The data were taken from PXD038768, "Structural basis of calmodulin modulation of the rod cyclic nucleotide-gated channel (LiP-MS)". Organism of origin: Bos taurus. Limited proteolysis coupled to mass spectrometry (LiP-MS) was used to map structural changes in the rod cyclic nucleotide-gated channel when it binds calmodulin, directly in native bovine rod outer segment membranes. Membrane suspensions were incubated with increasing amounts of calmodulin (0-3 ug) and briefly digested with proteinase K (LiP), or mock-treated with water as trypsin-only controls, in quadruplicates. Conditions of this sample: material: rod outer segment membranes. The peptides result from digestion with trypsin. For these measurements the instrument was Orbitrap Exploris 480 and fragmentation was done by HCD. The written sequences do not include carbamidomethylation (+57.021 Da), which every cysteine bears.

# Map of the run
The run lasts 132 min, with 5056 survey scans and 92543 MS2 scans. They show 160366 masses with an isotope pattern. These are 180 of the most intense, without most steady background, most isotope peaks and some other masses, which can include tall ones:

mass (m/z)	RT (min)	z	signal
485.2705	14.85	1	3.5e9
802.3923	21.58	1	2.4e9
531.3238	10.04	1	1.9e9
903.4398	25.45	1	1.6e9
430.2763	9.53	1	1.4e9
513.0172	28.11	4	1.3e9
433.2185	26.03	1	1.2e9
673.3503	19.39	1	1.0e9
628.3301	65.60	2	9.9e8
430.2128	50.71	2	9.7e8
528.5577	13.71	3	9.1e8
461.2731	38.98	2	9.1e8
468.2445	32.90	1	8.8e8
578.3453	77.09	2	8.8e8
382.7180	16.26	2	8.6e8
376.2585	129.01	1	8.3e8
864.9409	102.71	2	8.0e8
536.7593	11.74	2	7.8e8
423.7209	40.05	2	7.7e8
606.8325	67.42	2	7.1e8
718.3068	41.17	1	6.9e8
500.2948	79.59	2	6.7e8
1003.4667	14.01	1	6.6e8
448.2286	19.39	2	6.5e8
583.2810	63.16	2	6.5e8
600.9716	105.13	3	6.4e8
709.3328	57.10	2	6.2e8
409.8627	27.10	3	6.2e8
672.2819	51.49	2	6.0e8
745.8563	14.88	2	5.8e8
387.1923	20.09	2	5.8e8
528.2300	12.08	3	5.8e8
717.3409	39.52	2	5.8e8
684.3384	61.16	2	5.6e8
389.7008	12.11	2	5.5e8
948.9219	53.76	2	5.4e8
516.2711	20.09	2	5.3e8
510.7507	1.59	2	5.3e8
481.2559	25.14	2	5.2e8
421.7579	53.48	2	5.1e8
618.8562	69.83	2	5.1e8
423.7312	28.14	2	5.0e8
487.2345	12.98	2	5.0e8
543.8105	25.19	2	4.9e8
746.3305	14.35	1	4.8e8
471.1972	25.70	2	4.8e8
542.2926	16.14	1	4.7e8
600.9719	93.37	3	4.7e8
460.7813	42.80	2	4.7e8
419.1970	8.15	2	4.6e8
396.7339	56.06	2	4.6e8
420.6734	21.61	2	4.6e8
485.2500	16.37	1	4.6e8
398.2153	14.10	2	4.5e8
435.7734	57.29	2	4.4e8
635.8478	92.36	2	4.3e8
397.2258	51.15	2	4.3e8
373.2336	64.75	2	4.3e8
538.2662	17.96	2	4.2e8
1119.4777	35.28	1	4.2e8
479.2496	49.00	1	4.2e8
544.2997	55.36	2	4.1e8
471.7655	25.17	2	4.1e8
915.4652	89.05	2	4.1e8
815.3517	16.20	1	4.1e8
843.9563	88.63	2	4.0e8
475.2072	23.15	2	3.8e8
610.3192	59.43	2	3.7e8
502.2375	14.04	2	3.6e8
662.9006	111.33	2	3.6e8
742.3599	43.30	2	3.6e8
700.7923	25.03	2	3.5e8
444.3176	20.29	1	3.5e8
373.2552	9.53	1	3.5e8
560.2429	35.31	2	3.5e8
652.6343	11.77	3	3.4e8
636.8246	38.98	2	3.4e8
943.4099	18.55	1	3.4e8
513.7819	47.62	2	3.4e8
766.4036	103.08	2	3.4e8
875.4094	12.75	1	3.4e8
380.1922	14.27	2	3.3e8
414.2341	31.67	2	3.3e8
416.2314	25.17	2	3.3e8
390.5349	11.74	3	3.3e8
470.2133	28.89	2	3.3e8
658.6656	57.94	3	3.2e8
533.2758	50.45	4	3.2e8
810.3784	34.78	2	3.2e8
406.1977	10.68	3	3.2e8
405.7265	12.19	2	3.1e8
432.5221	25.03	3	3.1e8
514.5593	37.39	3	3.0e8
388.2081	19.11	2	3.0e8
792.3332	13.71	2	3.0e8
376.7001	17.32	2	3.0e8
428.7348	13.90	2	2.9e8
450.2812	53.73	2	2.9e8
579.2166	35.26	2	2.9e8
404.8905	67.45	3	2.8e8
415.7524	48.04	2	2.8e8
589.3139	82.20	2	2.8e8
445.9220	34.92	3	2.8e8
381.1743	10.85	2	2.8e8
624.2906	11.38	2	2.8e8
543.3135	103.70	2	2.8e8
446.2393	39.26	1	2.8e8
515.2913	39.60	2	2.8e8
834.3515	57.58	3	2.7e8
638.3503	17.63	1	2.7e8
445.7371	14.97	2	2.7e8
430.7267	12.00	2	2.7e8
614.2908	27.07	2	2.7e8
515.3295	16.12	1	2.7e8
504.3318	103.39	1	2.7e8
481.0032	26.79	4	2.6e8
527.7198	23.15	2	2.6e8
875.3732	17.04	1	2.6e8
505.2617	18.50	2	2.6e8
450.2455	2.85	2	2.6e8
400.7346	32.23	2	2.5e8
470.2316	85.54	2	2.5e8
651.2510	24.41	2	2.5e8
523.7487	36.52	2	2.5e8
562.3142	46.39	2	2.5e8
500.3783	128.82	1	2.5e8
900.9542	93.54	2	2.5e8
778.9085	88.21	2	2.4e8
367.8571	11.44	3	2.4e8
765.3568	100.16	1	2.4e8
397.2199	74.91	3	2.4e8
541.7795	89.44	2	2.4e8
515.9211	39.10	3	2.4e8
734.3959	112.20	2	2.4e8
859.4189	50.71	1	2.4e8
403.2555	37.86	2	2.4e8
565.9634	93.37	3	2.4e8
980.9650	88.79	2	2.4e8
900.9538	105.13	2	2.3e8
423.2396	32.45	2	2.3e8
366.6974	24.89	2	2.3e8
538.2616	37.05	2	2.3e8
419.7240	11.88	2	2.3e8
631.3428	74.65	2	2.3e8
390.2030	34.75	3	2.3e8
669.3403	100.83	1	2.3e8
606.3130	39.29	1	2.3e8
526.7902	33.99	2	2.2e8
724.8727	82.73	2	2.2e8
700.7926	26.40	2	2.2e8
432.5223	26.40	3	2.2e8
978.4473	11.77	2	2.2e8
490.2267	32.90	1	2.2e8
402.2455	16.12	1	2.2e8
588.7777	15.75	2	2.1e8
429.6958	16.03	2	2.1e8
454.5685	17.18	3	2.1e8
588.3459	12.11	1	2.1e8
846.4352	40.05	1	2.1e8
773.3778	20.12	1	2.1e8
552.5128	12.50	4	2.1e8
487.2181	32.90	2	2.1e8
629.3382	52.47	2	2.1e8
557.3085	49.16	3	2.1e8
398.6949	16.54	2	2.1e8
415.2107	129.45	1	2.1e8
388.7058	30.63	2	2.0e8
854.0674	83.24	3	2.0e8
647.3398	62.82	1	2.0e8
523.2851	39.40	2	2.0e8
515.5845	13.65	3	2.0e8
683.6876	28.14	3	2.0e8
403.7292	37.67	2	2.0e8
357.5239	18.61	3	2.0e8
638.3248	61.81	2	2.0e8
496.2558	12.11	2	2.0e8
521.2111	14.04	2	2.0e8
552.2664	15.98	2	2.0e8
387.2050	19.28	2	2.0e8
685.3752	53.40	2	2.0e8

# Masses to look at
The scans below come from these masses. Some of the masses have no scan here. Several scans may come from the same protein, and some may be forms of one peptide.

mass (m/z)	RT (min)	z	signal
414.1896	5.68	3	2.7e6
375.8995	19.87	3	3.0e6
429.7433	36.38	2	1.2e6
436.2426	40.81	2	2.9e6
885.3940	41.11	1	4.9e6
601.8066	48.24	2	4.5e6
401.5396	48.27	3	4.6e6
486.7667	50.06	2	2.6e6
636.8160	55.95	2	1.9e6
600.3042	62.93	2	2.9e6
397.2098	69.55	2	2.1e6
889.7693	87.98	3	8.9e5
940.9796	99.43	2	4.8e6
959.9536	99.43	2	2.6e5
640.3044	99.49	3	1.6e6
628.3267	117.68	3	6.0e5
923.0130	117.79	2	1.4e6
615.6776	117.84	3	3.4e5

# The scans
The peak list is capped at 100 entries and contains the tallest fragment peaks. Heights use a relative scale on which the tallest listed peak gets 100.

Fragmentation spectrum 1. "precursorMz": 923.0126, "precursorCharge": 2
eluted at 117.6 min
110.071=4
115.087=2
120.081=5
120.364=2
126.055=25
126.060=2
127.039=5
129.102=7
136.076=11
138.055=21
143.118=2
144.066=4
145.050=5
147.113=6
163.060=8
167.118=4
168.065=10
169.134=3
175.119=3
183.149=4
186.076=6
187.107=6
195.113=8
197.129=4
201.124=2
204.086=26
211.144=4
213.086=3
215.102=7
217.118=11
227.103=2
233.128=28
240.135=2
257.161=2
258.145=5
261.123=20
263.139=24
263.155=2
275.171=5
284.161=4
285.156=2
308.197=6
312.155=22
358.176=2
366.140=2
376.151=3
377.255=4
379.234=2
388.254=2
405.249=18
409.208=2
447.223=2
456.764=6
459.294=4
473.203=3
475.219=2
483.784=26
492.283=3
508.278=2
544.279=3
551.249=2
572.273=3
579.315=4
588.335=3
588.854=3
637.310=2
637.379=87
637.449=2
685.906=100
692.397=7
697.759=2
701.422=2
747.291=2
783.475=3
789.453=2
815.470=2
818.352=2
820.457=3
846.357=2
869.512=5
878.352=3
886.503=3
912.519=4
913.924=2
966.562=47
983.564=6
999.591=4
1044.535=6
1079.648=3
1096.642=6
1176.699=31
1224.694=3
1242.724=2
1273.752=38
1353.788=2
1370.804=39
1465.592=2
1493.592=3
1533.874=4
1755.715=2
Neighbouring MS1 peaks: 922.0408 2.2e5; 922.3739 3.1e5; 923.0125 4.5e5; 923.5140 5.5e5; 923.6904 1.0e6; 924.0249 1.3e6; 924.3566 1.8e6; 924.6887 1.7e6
Sequence: DVPYPPPLPPAIEAIQK - 0.99
Peak assignments: y1 147.113, y2 275.171, y3 388.254, y4 459.294, y5 588.335, y6 701.422, y8 869.512, y9 966.562, y9²⁺ 483.784, y10 1079.648, y11 1176.699, y11²⁺ 588.854, y12 1273.752, y12²⁺ 637.379, y13 1370.804, y13²⁺ 685.906, y14 1533.874, b2 215.102, b3 312.155, b4 475.219, b5 572.273, y1-H2O 129.102, y2-H2O 257.161, y2-NH3 258.145, y13-NH3 1353.788, a2 187.107, a3 284.161, a4 447.223, a5 544.279, internal PP-CO 167.118, internal VP-CO 169.134, internal PL-CO 183.149, internal PP 195.113, internal VP 197.129, internal PL 211.144, internal PY-CO 233.128, internal PY 261.123, internal PPL 308.197, internal PYP 358.176, internal LPPA 379.234, internal PPPL 405.249, internal PPAIE 508.278, internal PPAIEA 579.315, Imm-Y 136.076

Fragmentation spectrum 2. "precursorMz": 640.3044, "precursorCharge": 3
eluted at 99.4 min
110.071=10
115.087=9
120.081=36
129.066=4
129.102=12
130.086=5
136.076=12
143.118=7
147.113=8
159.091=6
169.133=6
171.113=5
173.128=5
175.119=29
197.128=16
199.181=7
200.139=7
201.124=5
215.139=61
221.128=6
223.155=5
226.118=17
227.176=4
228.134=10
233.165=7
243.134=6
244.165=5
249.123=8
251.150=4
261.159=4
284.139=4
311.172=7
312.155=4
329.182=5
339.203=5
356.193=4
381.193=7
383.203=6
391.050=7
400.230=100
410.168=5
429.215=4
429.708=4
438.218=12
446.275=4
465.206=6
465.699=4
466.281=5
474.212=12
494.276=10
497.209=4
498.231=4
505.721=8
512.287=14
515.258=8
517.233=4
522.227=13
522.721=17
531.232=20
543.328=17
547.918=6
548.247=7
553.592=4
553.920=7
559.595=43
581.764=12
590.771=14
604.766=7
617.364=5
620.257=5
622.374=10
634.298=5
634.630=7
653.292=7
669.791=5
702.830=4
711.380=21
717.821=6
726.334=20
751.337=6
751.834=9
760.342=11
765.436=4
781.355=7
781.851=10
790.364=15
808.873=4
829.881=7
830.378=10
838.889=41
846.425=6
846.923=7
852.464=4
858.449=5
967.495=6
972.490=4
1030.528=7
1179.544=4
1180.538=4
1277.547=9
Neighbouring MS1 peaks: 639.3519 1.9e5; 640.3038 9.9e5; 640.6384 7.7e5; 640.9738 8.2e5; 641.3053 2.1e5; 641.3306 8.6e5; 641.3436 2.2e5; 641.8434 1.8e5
Sequence: ELPQLVNDNFPVDPQR plus a calcium ion in place of two protons (+37.947 Da), site not determined - 0.90
Peak assignments: y1 175.119, y3 400.230, y4 515.258, y6 711.380, y6²⁺ 356.193, y7 858.449, y8 972.490, y10²⁺ 620.257, y11²⁺ 669.791, y12²⁺ 726.334, y13²⁺ 790.364, y14²⁺ 838.889, y14³⁺ 559.595, b2 243.134, y3-NH3 383.203, y4-NH3 498.231, y12-NH3²⁺ 717.821, y13-H2O²⁺ 781.355, y13-NH3²⁺ 781.851, y14-H2O²⁺ 829.881, y14-NH3²⁺ 830.378, a2 215.139, p-H2O³⁺ 634.298, p-NH3³⁺ 634.630, internal PV-CO 169.133, internal PV 197.128, internal PQ 226.118, internal PVD 312.155, internal LPQ 339.203, Imm-F 120.081

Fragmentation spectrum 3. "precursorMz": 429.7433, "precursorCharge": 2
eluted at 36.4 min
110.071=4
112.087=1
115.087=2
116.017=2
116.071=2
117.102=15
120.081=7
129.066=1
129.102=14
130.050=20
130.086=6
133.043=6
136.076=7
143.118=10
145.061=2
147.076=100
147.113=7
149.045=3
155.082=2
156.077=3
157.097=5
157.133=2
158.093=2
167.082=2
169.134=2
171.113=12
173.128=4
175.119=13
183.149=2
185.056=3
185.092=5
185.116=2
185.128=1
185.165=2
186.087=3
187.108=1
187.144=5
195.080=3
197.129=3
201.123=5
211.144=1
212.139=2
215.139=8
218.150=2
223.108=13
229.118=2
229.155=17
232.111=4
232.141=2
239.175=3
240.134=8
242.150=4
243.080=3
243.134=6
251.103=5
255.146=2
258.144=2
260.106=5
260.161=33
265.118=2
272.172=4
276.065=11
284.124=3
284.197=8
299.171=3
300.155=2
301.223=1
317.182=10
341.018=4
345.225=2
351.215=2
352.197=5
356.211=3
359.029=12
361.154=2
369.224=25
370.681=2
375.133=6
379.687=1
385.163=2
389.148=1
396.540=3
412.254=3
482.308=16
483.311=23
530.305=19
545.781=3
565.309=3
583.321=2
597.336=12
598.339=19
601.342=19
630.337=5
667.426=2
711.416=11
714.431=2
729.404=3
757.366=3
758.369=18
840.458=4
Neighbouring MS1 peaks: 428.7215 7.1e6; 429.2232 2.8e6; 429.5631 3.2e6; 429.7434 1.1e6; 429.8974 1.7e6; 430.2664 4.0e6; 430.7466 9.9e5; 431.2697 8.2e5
Sequence: GSLAGQIGR - 0.75
Peak assignments: y1 175.119, y2 232.141, y3 345.225, y5 530.305, y6 601.342, y7 714.431, b2 145.061, b3 258.144, y1-NH3 158.093, b3-H2O 240.134, Imm-R-NH3 112.087

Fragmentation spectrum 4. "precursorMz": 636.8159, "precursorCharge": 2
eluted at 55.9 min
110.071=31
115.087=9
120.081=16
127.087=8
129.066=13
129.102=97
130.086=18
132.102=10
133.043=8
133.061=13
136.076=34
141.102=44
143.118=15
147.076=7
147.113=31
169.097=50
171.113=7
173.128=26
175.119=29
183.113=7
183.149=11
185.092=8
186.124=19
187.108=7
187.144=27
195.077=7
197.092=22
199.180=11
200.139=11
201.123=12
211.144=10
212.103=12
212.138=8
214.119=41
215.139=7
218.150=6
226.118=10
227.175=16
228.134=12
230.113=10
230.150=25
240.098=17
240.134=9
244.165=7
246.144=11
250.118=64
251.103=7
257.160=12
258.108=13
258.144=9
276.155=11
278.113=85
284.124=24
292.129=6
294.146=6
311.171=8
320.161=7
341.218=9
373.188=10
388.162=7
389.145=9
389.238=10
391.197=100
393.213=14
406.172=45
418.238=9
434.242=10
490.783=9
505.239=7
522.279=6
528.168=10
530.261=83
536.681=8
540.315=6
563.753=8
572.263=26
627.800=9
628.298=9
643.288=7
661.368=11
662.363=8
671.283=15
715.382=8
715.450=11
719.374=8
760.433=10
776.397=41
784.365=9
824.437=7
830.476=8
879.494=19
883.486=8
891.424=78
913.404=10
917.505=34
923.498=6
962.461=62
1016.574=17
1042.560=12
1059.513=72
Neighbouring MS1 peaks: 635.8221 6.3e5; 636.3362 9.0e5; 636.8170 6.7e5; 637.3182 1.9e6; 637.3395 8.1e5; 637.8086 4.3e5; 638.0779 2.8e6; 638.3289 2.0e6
Sequence: VNPADGGCLLEK - 0.99
Peak assignments: y1 147.113, y2 276.155, y3 389.238, y6 719.374, y7 776.397, y8 891.424, y9 962.461, y10 1059.513, y10²⁺ 530.261, b2 214.119, b3 311.171, y1-H2O 129.102, y1-NH3 130.086, y2-H2O 258.144, b2-NH3 197.092, b3-NH3 294.146, a2 186.124, p-NH3²⁺ 628.298, internal PAD 284.124, internal GGCL 388.162, Imm-C(cam) 133.043

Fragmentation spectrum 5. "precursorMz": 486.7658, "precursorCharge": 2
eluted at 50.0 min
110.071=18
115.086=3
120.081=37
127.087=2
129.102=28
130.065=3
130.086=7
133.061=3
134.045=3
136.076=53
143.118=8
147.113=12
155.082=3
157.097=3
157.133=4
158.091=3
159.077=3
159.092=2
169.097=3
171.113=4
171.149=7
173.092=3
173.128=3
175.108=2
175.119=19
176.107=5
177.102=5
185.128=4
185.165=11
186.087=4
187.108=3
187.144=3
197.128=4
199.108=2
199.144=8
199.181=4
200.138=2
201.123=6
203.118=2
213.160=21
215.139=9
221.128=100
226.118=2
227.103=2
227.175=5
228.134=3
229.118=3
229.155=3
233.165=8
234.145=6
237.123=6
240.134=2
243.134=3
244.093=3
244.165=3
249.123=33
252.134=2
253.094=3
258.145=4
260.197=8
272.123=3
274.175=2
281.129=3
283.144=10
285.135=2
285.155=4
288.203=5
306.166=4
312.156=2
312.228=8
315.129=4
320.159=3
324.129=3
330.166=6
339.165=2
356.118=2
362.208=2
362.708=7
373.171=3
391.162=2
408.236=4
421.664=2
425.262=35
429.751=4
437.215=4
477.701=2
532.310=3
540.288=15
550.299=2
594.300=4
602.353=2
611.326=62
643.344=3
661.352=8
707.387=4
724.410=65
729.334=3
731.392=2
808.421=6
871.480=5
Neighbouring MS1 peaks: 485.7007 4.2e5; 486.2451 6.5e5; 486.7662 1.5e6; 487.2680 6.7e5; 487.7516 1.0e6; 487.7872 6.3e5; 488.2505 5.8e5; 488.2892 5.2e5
Sequence: TFIADHIR - 0.99
Peak assignments: y1 175.119, y2 288.203, y3 425.262, y4 540.288, y5 611.326, y5²⁺ 306.166, y6 724.410, y6²⁺ 362.708, y7 871.480, b2 249.123, b3 362.208, y1-NH3 158.091, y3-NH3 408.236, y5-NH3 594.300, y6-NH3 707.387, a2 221.128, internal IA-CO 157.133, internal IA 185.128, internal DH 253.094, internal ADH 324.129, internal IADH 437.215, Imm-H 110.071, Imm-F 120.081

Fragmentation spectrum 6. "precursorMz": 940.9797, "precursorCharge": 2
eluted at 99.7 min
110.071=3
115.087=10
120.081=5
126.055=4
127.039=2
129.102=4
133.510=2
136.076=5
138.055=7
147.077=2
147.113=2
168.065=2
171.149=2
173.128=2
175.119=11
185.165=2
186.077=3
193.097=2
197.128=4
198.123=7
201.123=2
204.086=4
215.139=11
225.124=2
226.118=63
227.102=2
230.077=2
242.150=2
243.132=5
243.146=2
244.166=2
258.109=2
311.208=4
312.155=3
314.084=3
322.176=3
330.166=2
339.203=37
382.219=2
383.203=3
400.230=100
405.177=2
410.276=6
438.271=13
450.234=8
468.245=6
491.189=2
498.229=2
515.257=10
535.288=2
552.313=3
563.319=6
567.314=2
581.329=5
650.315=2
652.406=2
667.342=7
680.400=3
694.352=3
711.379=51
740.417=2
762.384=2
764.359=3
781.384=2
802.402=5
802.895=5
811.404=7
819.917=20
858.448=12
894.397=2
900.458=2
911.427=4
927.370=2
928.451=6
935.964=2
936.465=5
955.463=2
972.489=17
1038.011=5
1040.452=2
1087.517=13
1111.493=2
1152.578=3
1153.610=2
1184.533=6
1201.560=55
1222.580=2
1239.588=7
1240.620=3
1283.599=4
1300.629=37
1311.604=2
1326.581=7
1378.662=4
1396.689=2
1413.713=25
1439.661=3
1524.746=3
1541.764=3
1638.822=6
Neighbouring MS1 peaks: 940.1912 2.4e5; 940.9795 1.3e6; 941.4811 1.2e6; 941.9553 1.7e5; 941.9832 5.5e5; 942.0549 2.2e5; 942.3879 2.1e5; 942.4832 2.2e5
Relative to scan 2, the neutral mass is about 37.95 Da lighter. The peaks in common include that scan's b2, y1, y3, y4, y6, y7 and y8. Shifted by that mass, divided by the ion's charge: that scan's y14²⁺ to 819.917.
Sequence: ELPQLVNDNFPVDPQR - 0.99
Peak assignments: y1 175.119, y3 400.230, y4 515.257, y6 711.379, y7 858.448, y8 972.489, y9 1087.517, y10 1201.560, y11 1300.629, y12 1413.713, y13 1541.764, y14 1638.822, y14²⁺ 819.917, b2 243.132, b4 468.245, b5 581.329, b6 680.400, y3-H2O 382.219, y3-NH3 383.203, y4-NH3 498.229, y6-NH3 694.352, y8-NH3 955.463, y10-NH3 1184.533, y11-NH3 1283.599, y12-NH3 1396.689, y13-NH3 1524.746, y13-H2O²⁺ 762.384, y14-NH3²⁺ 811.404, b2-H2O 225.124, b3-H2O 322.176, b4-H2O 450.234, b5-H2O 563.319, b10-H2O 1152.578, a2 215.139, a6 652.406, internal PV 197.128, internal PQ-CO 198.123, internal PQ 226.118, internal ND 230.077, internal QL 242.150, internal PVD 312.155, internal LPQ 339.203, internal PQLV 438.271, internal NDNF 491.189, internal PQLVN 552.313, internal PQLVND 667.342, Imm-F 120.081

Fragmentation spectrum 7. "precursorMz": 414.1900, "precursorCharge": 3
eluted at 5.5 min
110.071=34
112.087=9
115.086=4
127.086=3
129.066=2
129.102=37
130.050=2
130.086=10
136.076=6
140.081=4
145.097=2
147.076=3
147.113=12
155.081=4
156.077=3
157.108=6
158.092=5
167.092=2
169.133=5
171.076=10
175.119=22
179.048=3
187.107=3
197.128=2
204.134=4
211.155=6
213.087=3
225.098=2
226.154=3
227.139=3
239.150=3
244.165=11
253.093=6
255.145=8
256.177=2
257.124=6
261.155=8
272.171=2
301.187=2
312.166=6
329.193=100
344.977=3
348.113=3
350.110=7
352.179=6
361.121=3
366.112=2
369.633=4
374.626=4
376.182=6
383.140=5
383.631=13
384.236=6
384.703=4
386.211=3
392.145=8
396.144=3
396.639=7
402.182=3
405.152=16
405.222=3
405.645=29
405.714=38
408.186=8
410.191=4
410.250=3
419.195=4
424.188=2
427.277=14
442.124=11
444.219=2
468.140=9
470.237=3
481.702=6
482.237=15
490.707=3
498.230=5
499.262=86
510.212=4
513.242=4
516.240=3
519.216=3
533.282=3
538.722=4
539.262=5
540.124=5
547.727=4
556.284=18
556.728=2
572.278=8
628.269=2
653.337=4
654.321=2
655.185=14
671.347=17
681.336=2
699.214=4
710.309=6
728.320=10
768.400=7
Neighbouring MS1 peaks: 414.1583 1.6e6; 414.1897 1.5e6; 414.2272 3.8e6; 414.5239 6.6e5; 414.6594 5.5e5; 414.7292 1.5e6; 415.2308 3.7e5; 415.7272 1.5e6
Sequence: unknown

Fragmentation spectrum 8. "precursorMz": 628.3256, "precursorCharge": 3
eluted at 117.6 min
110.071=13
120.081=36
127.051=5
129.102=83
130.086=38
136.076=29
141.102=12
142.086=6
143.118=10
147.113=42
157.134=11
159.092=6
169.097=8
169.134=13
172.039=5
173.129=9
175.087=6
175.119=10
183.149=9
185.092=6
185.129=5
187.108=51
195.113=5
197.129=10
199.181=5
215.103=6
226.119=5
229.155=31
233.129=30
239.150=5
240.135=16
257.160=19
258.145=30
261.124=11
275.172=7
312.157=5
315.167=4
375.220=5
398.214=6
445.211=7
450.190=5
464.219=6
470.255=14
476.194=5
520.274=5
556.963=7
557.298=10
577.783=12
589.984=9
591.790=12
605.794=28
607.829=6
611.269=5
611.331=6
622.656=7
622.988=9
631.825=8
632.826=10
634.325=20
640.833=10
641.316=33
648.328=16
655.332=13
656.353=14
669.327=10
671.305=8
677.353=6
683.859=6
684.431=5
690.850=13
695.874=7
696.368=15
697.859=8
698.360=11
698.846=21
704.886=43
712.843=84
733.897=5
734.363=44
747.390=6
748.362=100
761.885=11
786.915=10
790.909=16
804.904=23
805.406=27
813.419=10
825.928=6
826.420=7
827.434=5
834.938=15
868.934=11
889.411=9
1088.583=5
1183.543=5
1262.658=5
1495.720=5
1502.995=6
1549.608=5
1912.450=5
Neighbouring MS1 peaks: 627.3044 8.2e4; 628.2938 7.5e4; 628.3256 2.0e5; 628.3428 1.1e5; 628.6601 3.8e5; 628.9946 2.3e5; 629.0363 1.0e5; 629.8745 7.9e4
Compared with scan 1, the neutral mass is about 37.94 Da heavier. Recurring here: that scan's b2, b3, y1 and y2. Shifted by that mass, divided by the ion's charge: that scan's y11²⁺ to 607.829, y12²⁺ to 656.353, y13²⁺ to 704.886.
Sequence: DVPYPPPLPPAIEAIQK with a calcium ion in place of two protons (+37.947 Da); the site is not settled - 0.90
Peak assignments: y1 147.113, y2 275.172, y11²⁺ 607.829, y12²⁺ 656.353, y13²⁺ 704.886, y15²⁺ 834.938, y15³⁺ 556.963, y16³⁺ 589.984, b2 215.103, b3 312.157, b6 669.327, b14 1495.720, y1-H2O 129.102, y1-NH3 130.086, y2-H2O 257.160, y2-NH3 258.145, y13-H2O²⁺ 695.874, y13-NH3²⁺ 696.368, y15-H2O²⁺ 825.928, y15-NH3²⁺ 826.420, b7-H2O 748.362, a2 187.108, p-NH3³⁺ 622.656, Imm-Y 136.076, y15³⁺ 13C 557.298, p-NH3³⁺ 13C 622.988

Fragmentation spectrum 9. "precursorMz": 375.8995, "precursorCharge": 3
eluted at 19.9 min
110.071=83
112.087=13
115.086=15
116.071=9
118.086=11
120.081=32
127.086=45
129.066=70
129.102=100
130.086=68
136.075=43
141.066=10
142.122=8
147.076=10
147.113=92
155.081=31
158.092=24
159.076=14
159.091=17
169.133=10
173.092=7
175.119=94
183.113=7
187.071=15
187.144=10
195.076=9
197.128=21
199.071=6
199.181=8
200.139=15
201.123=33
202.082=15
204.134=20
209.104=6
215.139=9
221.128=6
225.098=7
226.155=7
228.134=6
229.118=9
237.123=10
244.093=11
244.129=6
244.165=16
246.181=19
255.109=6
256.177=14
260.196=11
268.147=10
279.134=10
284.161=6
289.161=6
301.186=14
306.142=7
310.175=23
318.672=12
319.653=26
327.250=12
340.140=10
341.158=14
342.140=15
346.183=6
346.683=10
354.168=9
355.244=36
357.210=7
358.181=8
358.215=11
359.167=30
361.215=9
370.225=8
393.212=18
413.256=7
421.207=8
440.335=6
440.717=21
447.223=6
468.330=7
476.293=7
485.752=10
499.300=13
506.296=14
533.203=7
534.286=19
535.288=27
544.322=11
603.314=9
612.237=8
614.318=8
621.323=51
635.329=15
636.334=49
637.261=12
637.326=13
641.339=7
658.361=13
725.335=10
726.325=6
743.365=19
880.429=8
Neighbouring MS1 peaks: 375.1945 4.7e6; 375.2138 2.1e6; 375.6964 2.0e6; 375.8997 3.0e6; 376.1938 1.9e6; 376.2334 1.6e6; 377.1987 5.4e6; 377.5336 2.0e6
Sequence: RVVLNSRPGK - 0.99
Peak assignments: y1 147.113, y2 204.134, y3 301.186, y5 544.322, y6 658.361, b2 256.177, b3 355.244, b4 468.330, b7²⁺ 413.256, y1-H2O 129.102, y1-NH3 130.086, y3-NH3 284.161, y6-NH3 641.339, y9-H2O²⁺ 476.293, b2-NH3²⁺ 120.081, b4-NH3²⁺ 226.155, a3 327.250, a4 440.335, p-NH3³⁺ 370.225, Imm-R-NH3 112.087

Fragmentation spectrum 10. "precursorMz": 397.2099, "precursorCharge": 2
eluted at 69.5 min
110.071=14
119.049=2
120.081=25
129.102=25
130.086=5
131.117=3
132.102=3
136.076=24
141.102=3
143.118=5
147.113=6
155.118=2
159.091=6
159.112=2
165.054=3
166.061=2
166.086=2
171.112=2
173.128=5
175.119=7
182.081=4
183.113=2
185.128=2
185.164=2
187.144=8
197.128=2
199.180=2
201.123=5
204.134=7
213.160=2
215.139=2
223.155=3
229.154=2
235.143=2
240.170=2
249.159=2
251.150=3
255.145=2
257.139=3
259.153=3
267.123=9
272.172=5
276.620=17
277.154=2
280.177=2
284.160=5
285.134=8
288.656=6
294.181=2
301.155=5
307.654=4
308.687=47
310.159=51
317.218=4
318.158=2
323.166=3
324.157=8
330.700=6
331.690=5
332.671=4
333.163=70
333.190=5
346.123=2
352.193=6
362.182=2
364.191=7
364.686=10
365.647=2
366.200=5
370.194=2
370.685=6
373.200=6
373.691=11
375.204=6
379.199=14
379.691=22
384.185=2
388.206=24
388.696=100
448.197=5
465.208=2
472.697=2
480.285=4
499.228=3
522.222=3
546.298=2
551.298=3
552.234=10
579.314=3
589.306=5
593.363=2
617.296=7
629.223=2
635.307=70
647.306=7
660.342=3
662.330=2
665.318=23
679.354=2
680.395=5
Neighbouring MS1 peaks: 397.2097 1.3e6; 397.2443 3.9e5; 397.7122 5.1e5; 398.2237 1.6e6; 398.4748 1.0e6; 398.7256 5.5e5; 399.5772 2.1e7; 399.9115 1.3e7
Sequence: no confident match

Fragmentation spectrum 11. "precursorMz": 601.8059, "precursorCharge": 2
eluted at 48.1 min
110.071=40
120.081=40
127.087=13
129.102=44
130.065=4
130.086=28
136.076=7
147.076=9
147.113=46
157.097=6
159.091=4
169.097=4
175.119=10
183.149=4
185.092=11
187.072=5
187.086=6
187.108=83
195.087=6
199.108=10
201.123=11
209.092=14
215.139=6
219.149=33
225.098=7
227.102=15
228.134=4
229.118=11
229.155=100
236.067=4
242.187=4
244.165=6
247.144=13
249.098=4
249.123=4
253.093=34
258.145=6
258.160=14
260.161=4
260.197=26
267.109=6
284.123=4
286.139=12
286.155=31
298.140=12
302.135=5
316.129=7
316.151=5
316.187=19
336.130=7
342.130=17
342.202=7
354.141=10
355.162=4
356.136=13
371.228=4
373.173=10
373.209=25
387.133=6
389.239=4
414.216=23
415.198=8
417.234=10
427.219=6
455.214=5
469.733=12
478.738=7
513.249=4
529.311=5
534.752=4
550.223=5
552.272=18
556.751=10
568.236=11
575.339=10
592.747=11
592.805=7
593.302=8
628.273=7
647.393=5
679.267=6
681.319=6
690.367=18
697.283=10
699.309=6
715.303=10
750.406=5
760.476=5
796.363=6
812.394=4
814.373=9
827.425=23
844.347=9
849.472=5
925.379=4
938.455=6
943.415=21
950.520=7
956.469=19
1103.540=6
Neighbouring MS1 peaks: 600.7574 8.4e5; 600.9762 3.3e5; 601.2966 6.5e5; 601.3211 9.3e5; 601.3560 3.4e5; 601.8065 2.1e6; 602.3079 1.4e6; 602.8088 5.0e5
Sequence: VFEHDSVELK - 0.99
Peak assignments: y1 147.113, y2 260.197, y3 389.239, y5 575.339, y6 690.367, y7 827.425, y7²⁺ 414.216, y8 956.469, y8²⁺ 478.738, y9 1103.540, y9²⁺ 552.272, b2 247.144, b4 513.249, b5 628.273, b6 715.303, b7 814.373, b8 943.415, y1-H2O 129.102, y1-NH3 130.086, y2-H2O 242.187, y3-H2O 371.228, y8-H2O 938.455, y8-H2O²⁺ 469.733, b7-H2O 796.363, a2 219.149, p-H2O²⁺ 592.805, internal DSV-H2O 284.123, internal SVE-H2O 298.140, internal DSV 302.135, internal SVE 316.151, internal VEL 342.202, Imm-H 110.071, Imm-F 120.081, p-H2O²⁺ 13C 593.302

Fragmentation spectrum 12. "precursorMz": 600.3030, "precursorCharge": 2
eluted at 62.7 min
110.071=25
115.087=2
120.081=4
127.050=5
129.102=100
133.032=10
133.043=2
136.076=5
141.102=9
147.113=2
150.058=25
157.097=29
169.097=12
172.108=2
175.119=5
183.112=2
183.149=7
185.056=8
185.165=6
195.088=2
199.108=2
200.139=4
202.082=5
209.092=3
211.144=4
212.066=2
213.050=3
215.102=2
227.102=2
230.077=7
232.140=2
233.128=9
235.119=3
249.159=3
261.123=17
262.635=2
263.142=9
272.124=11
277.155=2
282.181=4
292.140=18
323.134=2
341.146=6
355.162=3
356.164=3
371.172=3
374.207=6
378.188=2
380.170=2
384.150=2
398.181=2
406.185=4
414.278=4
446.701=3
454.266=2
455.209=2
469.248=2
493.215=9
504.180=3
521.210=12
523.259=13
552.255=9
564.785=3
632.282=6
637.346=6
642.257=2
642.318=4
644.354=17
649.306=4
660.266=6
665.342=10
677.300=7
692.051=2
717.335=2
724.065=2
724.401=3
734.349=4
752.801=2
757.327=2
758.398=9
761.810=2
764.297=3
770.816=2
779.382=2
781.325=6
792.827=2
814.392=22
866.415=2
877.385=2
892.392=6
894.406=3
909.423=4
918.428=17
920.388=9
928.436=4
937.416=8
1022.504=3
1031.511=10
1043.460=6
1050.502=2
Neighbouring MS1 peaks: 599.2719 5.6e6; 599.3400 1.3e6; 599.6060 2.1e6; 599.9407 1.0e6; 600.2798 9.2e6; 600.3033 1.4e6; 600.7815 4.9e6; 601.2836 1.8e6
Sequence: APLCNPVLCR - 0.80
Peak assignments: y1 175.119, y5 644.354, y6 758.398, y7 918.428, y8 1031.511, y9²⁺ 564.785, b2 169.097, b3 282.181, a2 141.102, Imm-C(cam) 133.043

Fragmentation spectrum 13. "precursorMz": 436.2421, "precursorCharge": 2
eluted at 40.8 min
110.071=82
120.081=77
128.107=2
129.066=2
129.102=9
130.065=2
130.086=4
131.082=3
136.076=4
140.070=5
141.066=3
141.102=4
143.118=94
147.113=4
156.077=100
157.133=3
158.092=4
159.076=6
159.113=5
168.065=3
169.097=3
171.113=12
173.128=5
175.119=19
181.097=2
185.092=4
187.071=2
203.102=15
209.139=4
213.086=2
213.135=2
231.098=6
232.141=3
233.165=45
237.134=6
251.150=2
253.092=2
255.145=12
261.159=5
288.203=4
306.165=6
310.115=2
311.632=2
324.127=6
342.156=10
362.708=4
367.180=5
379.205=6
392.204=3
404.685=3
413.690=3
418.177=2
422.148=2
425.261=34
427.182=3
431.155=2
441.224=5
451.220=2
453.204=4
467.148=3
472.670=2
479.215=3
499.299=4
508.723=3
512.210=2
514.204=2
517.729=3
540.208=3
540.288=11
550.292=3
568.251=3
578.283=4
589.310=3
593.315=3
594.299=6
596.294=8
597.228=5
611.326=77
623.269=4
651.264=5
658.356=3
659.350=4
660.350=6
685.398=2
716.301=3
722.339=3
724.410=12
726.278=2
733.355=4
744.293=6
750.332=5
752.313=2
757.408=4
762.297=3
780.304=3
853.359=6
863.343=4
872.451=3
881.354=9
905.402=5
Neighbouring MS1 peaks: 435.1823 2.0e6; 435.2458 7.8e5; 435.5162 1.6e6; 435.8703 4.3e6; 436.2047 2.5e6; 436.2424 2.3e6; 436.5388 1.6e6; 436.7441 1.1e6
Against scan 5, this peptide measures about 101.05 Da lighter. Recurring here: scan 5's y1, y2, y3, y4, y5, y5²⁺, y6 and y6²⁺. Shifted by that mass: that scan's b3 to 261.159 (b2 here).
Sequence: FIADHIR - 0.99
Peak assignments: y1 175.119, y2 288.203, y3 425.261, y4 540.288, y5 611.326, y5²⁺ 306.165, y6 724.410, y6²⁺ 362.708, b2 261.159, y1-NH3 158.092, y5-H2O 593.315, y5-NH3 594.299, a2 233.165, internal AD-CO 159.076, internal AD 187.071, internal HI 251.150, internal DH 253.092, internal ADH 324.127, Imm-H 110.071, Imm-F 120.081

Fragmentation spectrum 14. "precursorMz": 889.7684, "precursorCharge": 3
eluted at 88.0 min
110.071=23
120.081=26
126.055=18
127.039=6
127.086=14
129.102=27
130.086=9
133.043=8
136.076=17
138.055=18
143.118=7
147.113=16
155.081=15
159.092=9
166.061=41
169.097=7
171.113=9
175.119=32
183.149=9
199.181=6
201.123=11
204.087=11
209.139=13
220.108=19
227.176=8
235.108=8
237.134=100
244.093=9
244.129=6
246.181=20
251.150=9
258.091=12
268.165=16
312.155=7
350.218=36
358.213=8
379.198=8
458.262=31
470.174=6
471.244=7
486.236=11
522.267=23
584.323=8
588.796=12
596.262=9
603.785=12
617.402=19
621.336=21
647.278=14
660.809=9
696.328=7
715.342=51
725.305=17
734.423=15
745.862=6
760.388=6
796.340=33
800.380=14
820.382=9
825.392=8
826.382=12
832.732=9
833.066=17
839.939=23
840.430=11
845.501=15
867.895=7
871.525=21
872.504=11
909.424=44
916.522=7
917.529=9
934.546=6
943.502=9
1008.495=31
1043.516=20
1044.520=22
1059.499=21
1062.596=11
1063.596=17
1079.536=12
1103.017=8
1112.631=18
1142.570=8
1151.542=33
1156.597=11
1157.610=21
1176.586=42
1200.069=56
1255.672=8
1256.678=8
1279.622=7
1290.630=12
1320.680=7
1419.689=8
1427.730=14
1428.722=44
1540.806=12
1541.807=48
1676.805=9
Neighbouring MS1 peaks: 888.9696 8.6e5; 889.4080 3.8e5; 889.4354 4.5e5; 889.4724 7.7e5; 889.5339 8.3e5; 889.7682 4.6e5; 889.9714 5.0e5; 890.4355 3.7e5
Sequence: IGPPPSPSAADKEENPAVLAENCFR picked at isotope +1 - 0.99
Peak assignments: y1 175.119, y4 596.262, y5 725.305, y6 796.340, y7 909.424, y8 1008.495, y9 1079.536, y10 1176.586, y10²⁺ 588.796, y11 1290.630, y14 1676.805, y19²⁺ 1059.499, y20²⁺ 1103.017, y21²⁺ 1151.542, y22²⁺ 1200.069, y22³⁺ 800.380, y23³⁺ 832.732, b2 171.113, b3 268.165, b15²⁺ 745.862, a2 143.118, internal PPPS 379.198, Imm-F 120.081, Imm-C(cam) 133.043, y23³⁺ 13C 833.066

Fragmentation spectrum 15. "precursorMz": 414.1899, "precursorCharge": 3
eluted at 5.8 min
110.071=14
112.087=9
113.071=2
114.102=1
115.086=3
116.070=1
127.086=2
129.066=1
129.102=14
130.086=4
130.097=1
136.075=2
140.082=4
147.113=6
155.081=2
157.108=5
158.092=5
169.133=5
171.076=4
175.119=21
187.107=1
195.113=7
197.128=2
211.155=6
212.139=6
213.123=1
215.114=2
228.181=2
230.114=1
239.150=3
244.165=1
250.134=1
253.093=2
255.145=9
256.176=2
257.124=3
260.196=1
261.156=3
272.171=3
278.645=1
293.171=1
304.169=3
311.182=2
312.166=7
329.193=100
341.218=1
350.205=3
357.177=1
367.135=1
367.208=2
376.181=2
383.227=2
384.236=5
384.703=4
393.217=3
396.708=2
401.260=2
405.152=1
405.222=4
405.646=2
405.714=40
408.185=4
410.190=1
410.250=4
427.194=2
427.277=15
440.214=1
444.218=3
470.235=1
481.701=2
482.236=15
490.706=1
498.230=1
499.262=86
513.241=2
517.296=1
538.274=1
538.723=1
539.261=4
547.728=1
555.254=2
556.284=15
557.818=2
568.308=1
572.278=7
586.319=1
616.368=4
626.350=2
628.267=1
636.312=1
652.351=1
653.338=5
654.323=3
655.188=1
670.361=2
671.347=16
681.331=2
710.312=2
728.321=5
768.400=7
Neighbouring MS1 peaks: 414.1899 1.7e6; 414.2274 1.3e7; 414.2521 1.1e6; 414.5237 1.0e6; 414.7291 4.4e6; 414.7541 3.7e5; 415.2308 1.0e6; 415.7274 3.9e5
Sequence: VFEHDSVELK + a calcium ion in place of two protons (+37.947 Da) (site open) - 0.30
Peak assignments: y1 147.113, y2 260.196, y3 427.194, y6 728.321, b3 376.181, b4 513.241, b4²⁺ 257.124, b5 628.267, b9²⁺ 547.728, y1-H2O 129.102, y1-NH3 130.086, y6-H2O 710.312, b9-H2O²⁺ 538.723, p-H2O³⁺ 408.185, Imm-H 110.071

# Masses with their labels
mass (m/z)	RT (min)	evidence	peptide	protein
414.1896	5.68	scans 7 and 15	VFEHDSVELK plus a calcium ion in place of two protons (+37.947 Da), site not determined (only a guess)	ESD, if the peptide is right
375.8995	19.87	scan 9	RVVLNSRPGK	PTGR2
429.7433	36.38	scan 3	GSLAGQIGR (uncertain)	PTGR2, if the peptide is right
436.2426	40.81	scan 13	FIADHIR	ESD
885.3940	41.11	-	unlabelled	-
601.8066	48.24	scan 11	VFEHDSVELK	ESD
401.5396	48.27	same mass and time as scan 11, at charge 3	VFEHDSVELK	ESD
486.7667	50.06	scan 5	TFIADHIR	ESD
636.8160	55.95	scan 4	VNPADGGCLLEK	Ester hydrolase C11orf54 homolog (Q2HJH3)
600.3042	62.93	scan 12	APLCNPVLCR (uncertain)	ESD, if the peptide is right
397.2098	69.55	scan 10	unlabelled	-
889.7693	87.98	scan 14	IGPPPSPSAADKEENPAVLAENCFR picked at isotope +1	EFR3A
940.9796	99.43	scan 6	ELPQLVNDNFPVDPQR	ESD
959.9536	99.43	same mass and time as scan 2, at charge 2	ELPQLVNDNFPVDPQR plus a calcium ion in place of two protons (+37.947 Da), site not determined	ESD
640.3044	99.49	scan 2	ELPQLVNDNFPVDPQR, carrying a calcium ion in place of two protons (+37.947 Da) at an undetermined site	ESD
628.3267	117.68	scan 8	DVPYPPPLPPAIEAIQK, carrying a calcium ion in place of two protons (+37.947 Da) at an undetermined site	PTGR2
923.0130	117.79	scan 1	DVPYPPPLPPAIEAIQK	PTGR2
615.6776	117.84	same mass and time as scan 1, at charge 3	DVPYPPPLPPAIEAIQK	PTGR2

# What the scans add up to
- Scans 1, 8 and 9: 2 peptides of Prostaglandin reductase 2 (PTGR2, Q32L99). These scans cover residues 5-14 and 262-278 of its 351 residues. Scan 3 may belong here too.
- Scans 2, 5, 6, 11 and 13: 4 peptides of S-formylglutathione hydrolase (ESD, Q08E20). These scans cover residues 18-27, 127-142 and 267-274 of its 282 residues. Scans 12 and 15 may belong here too.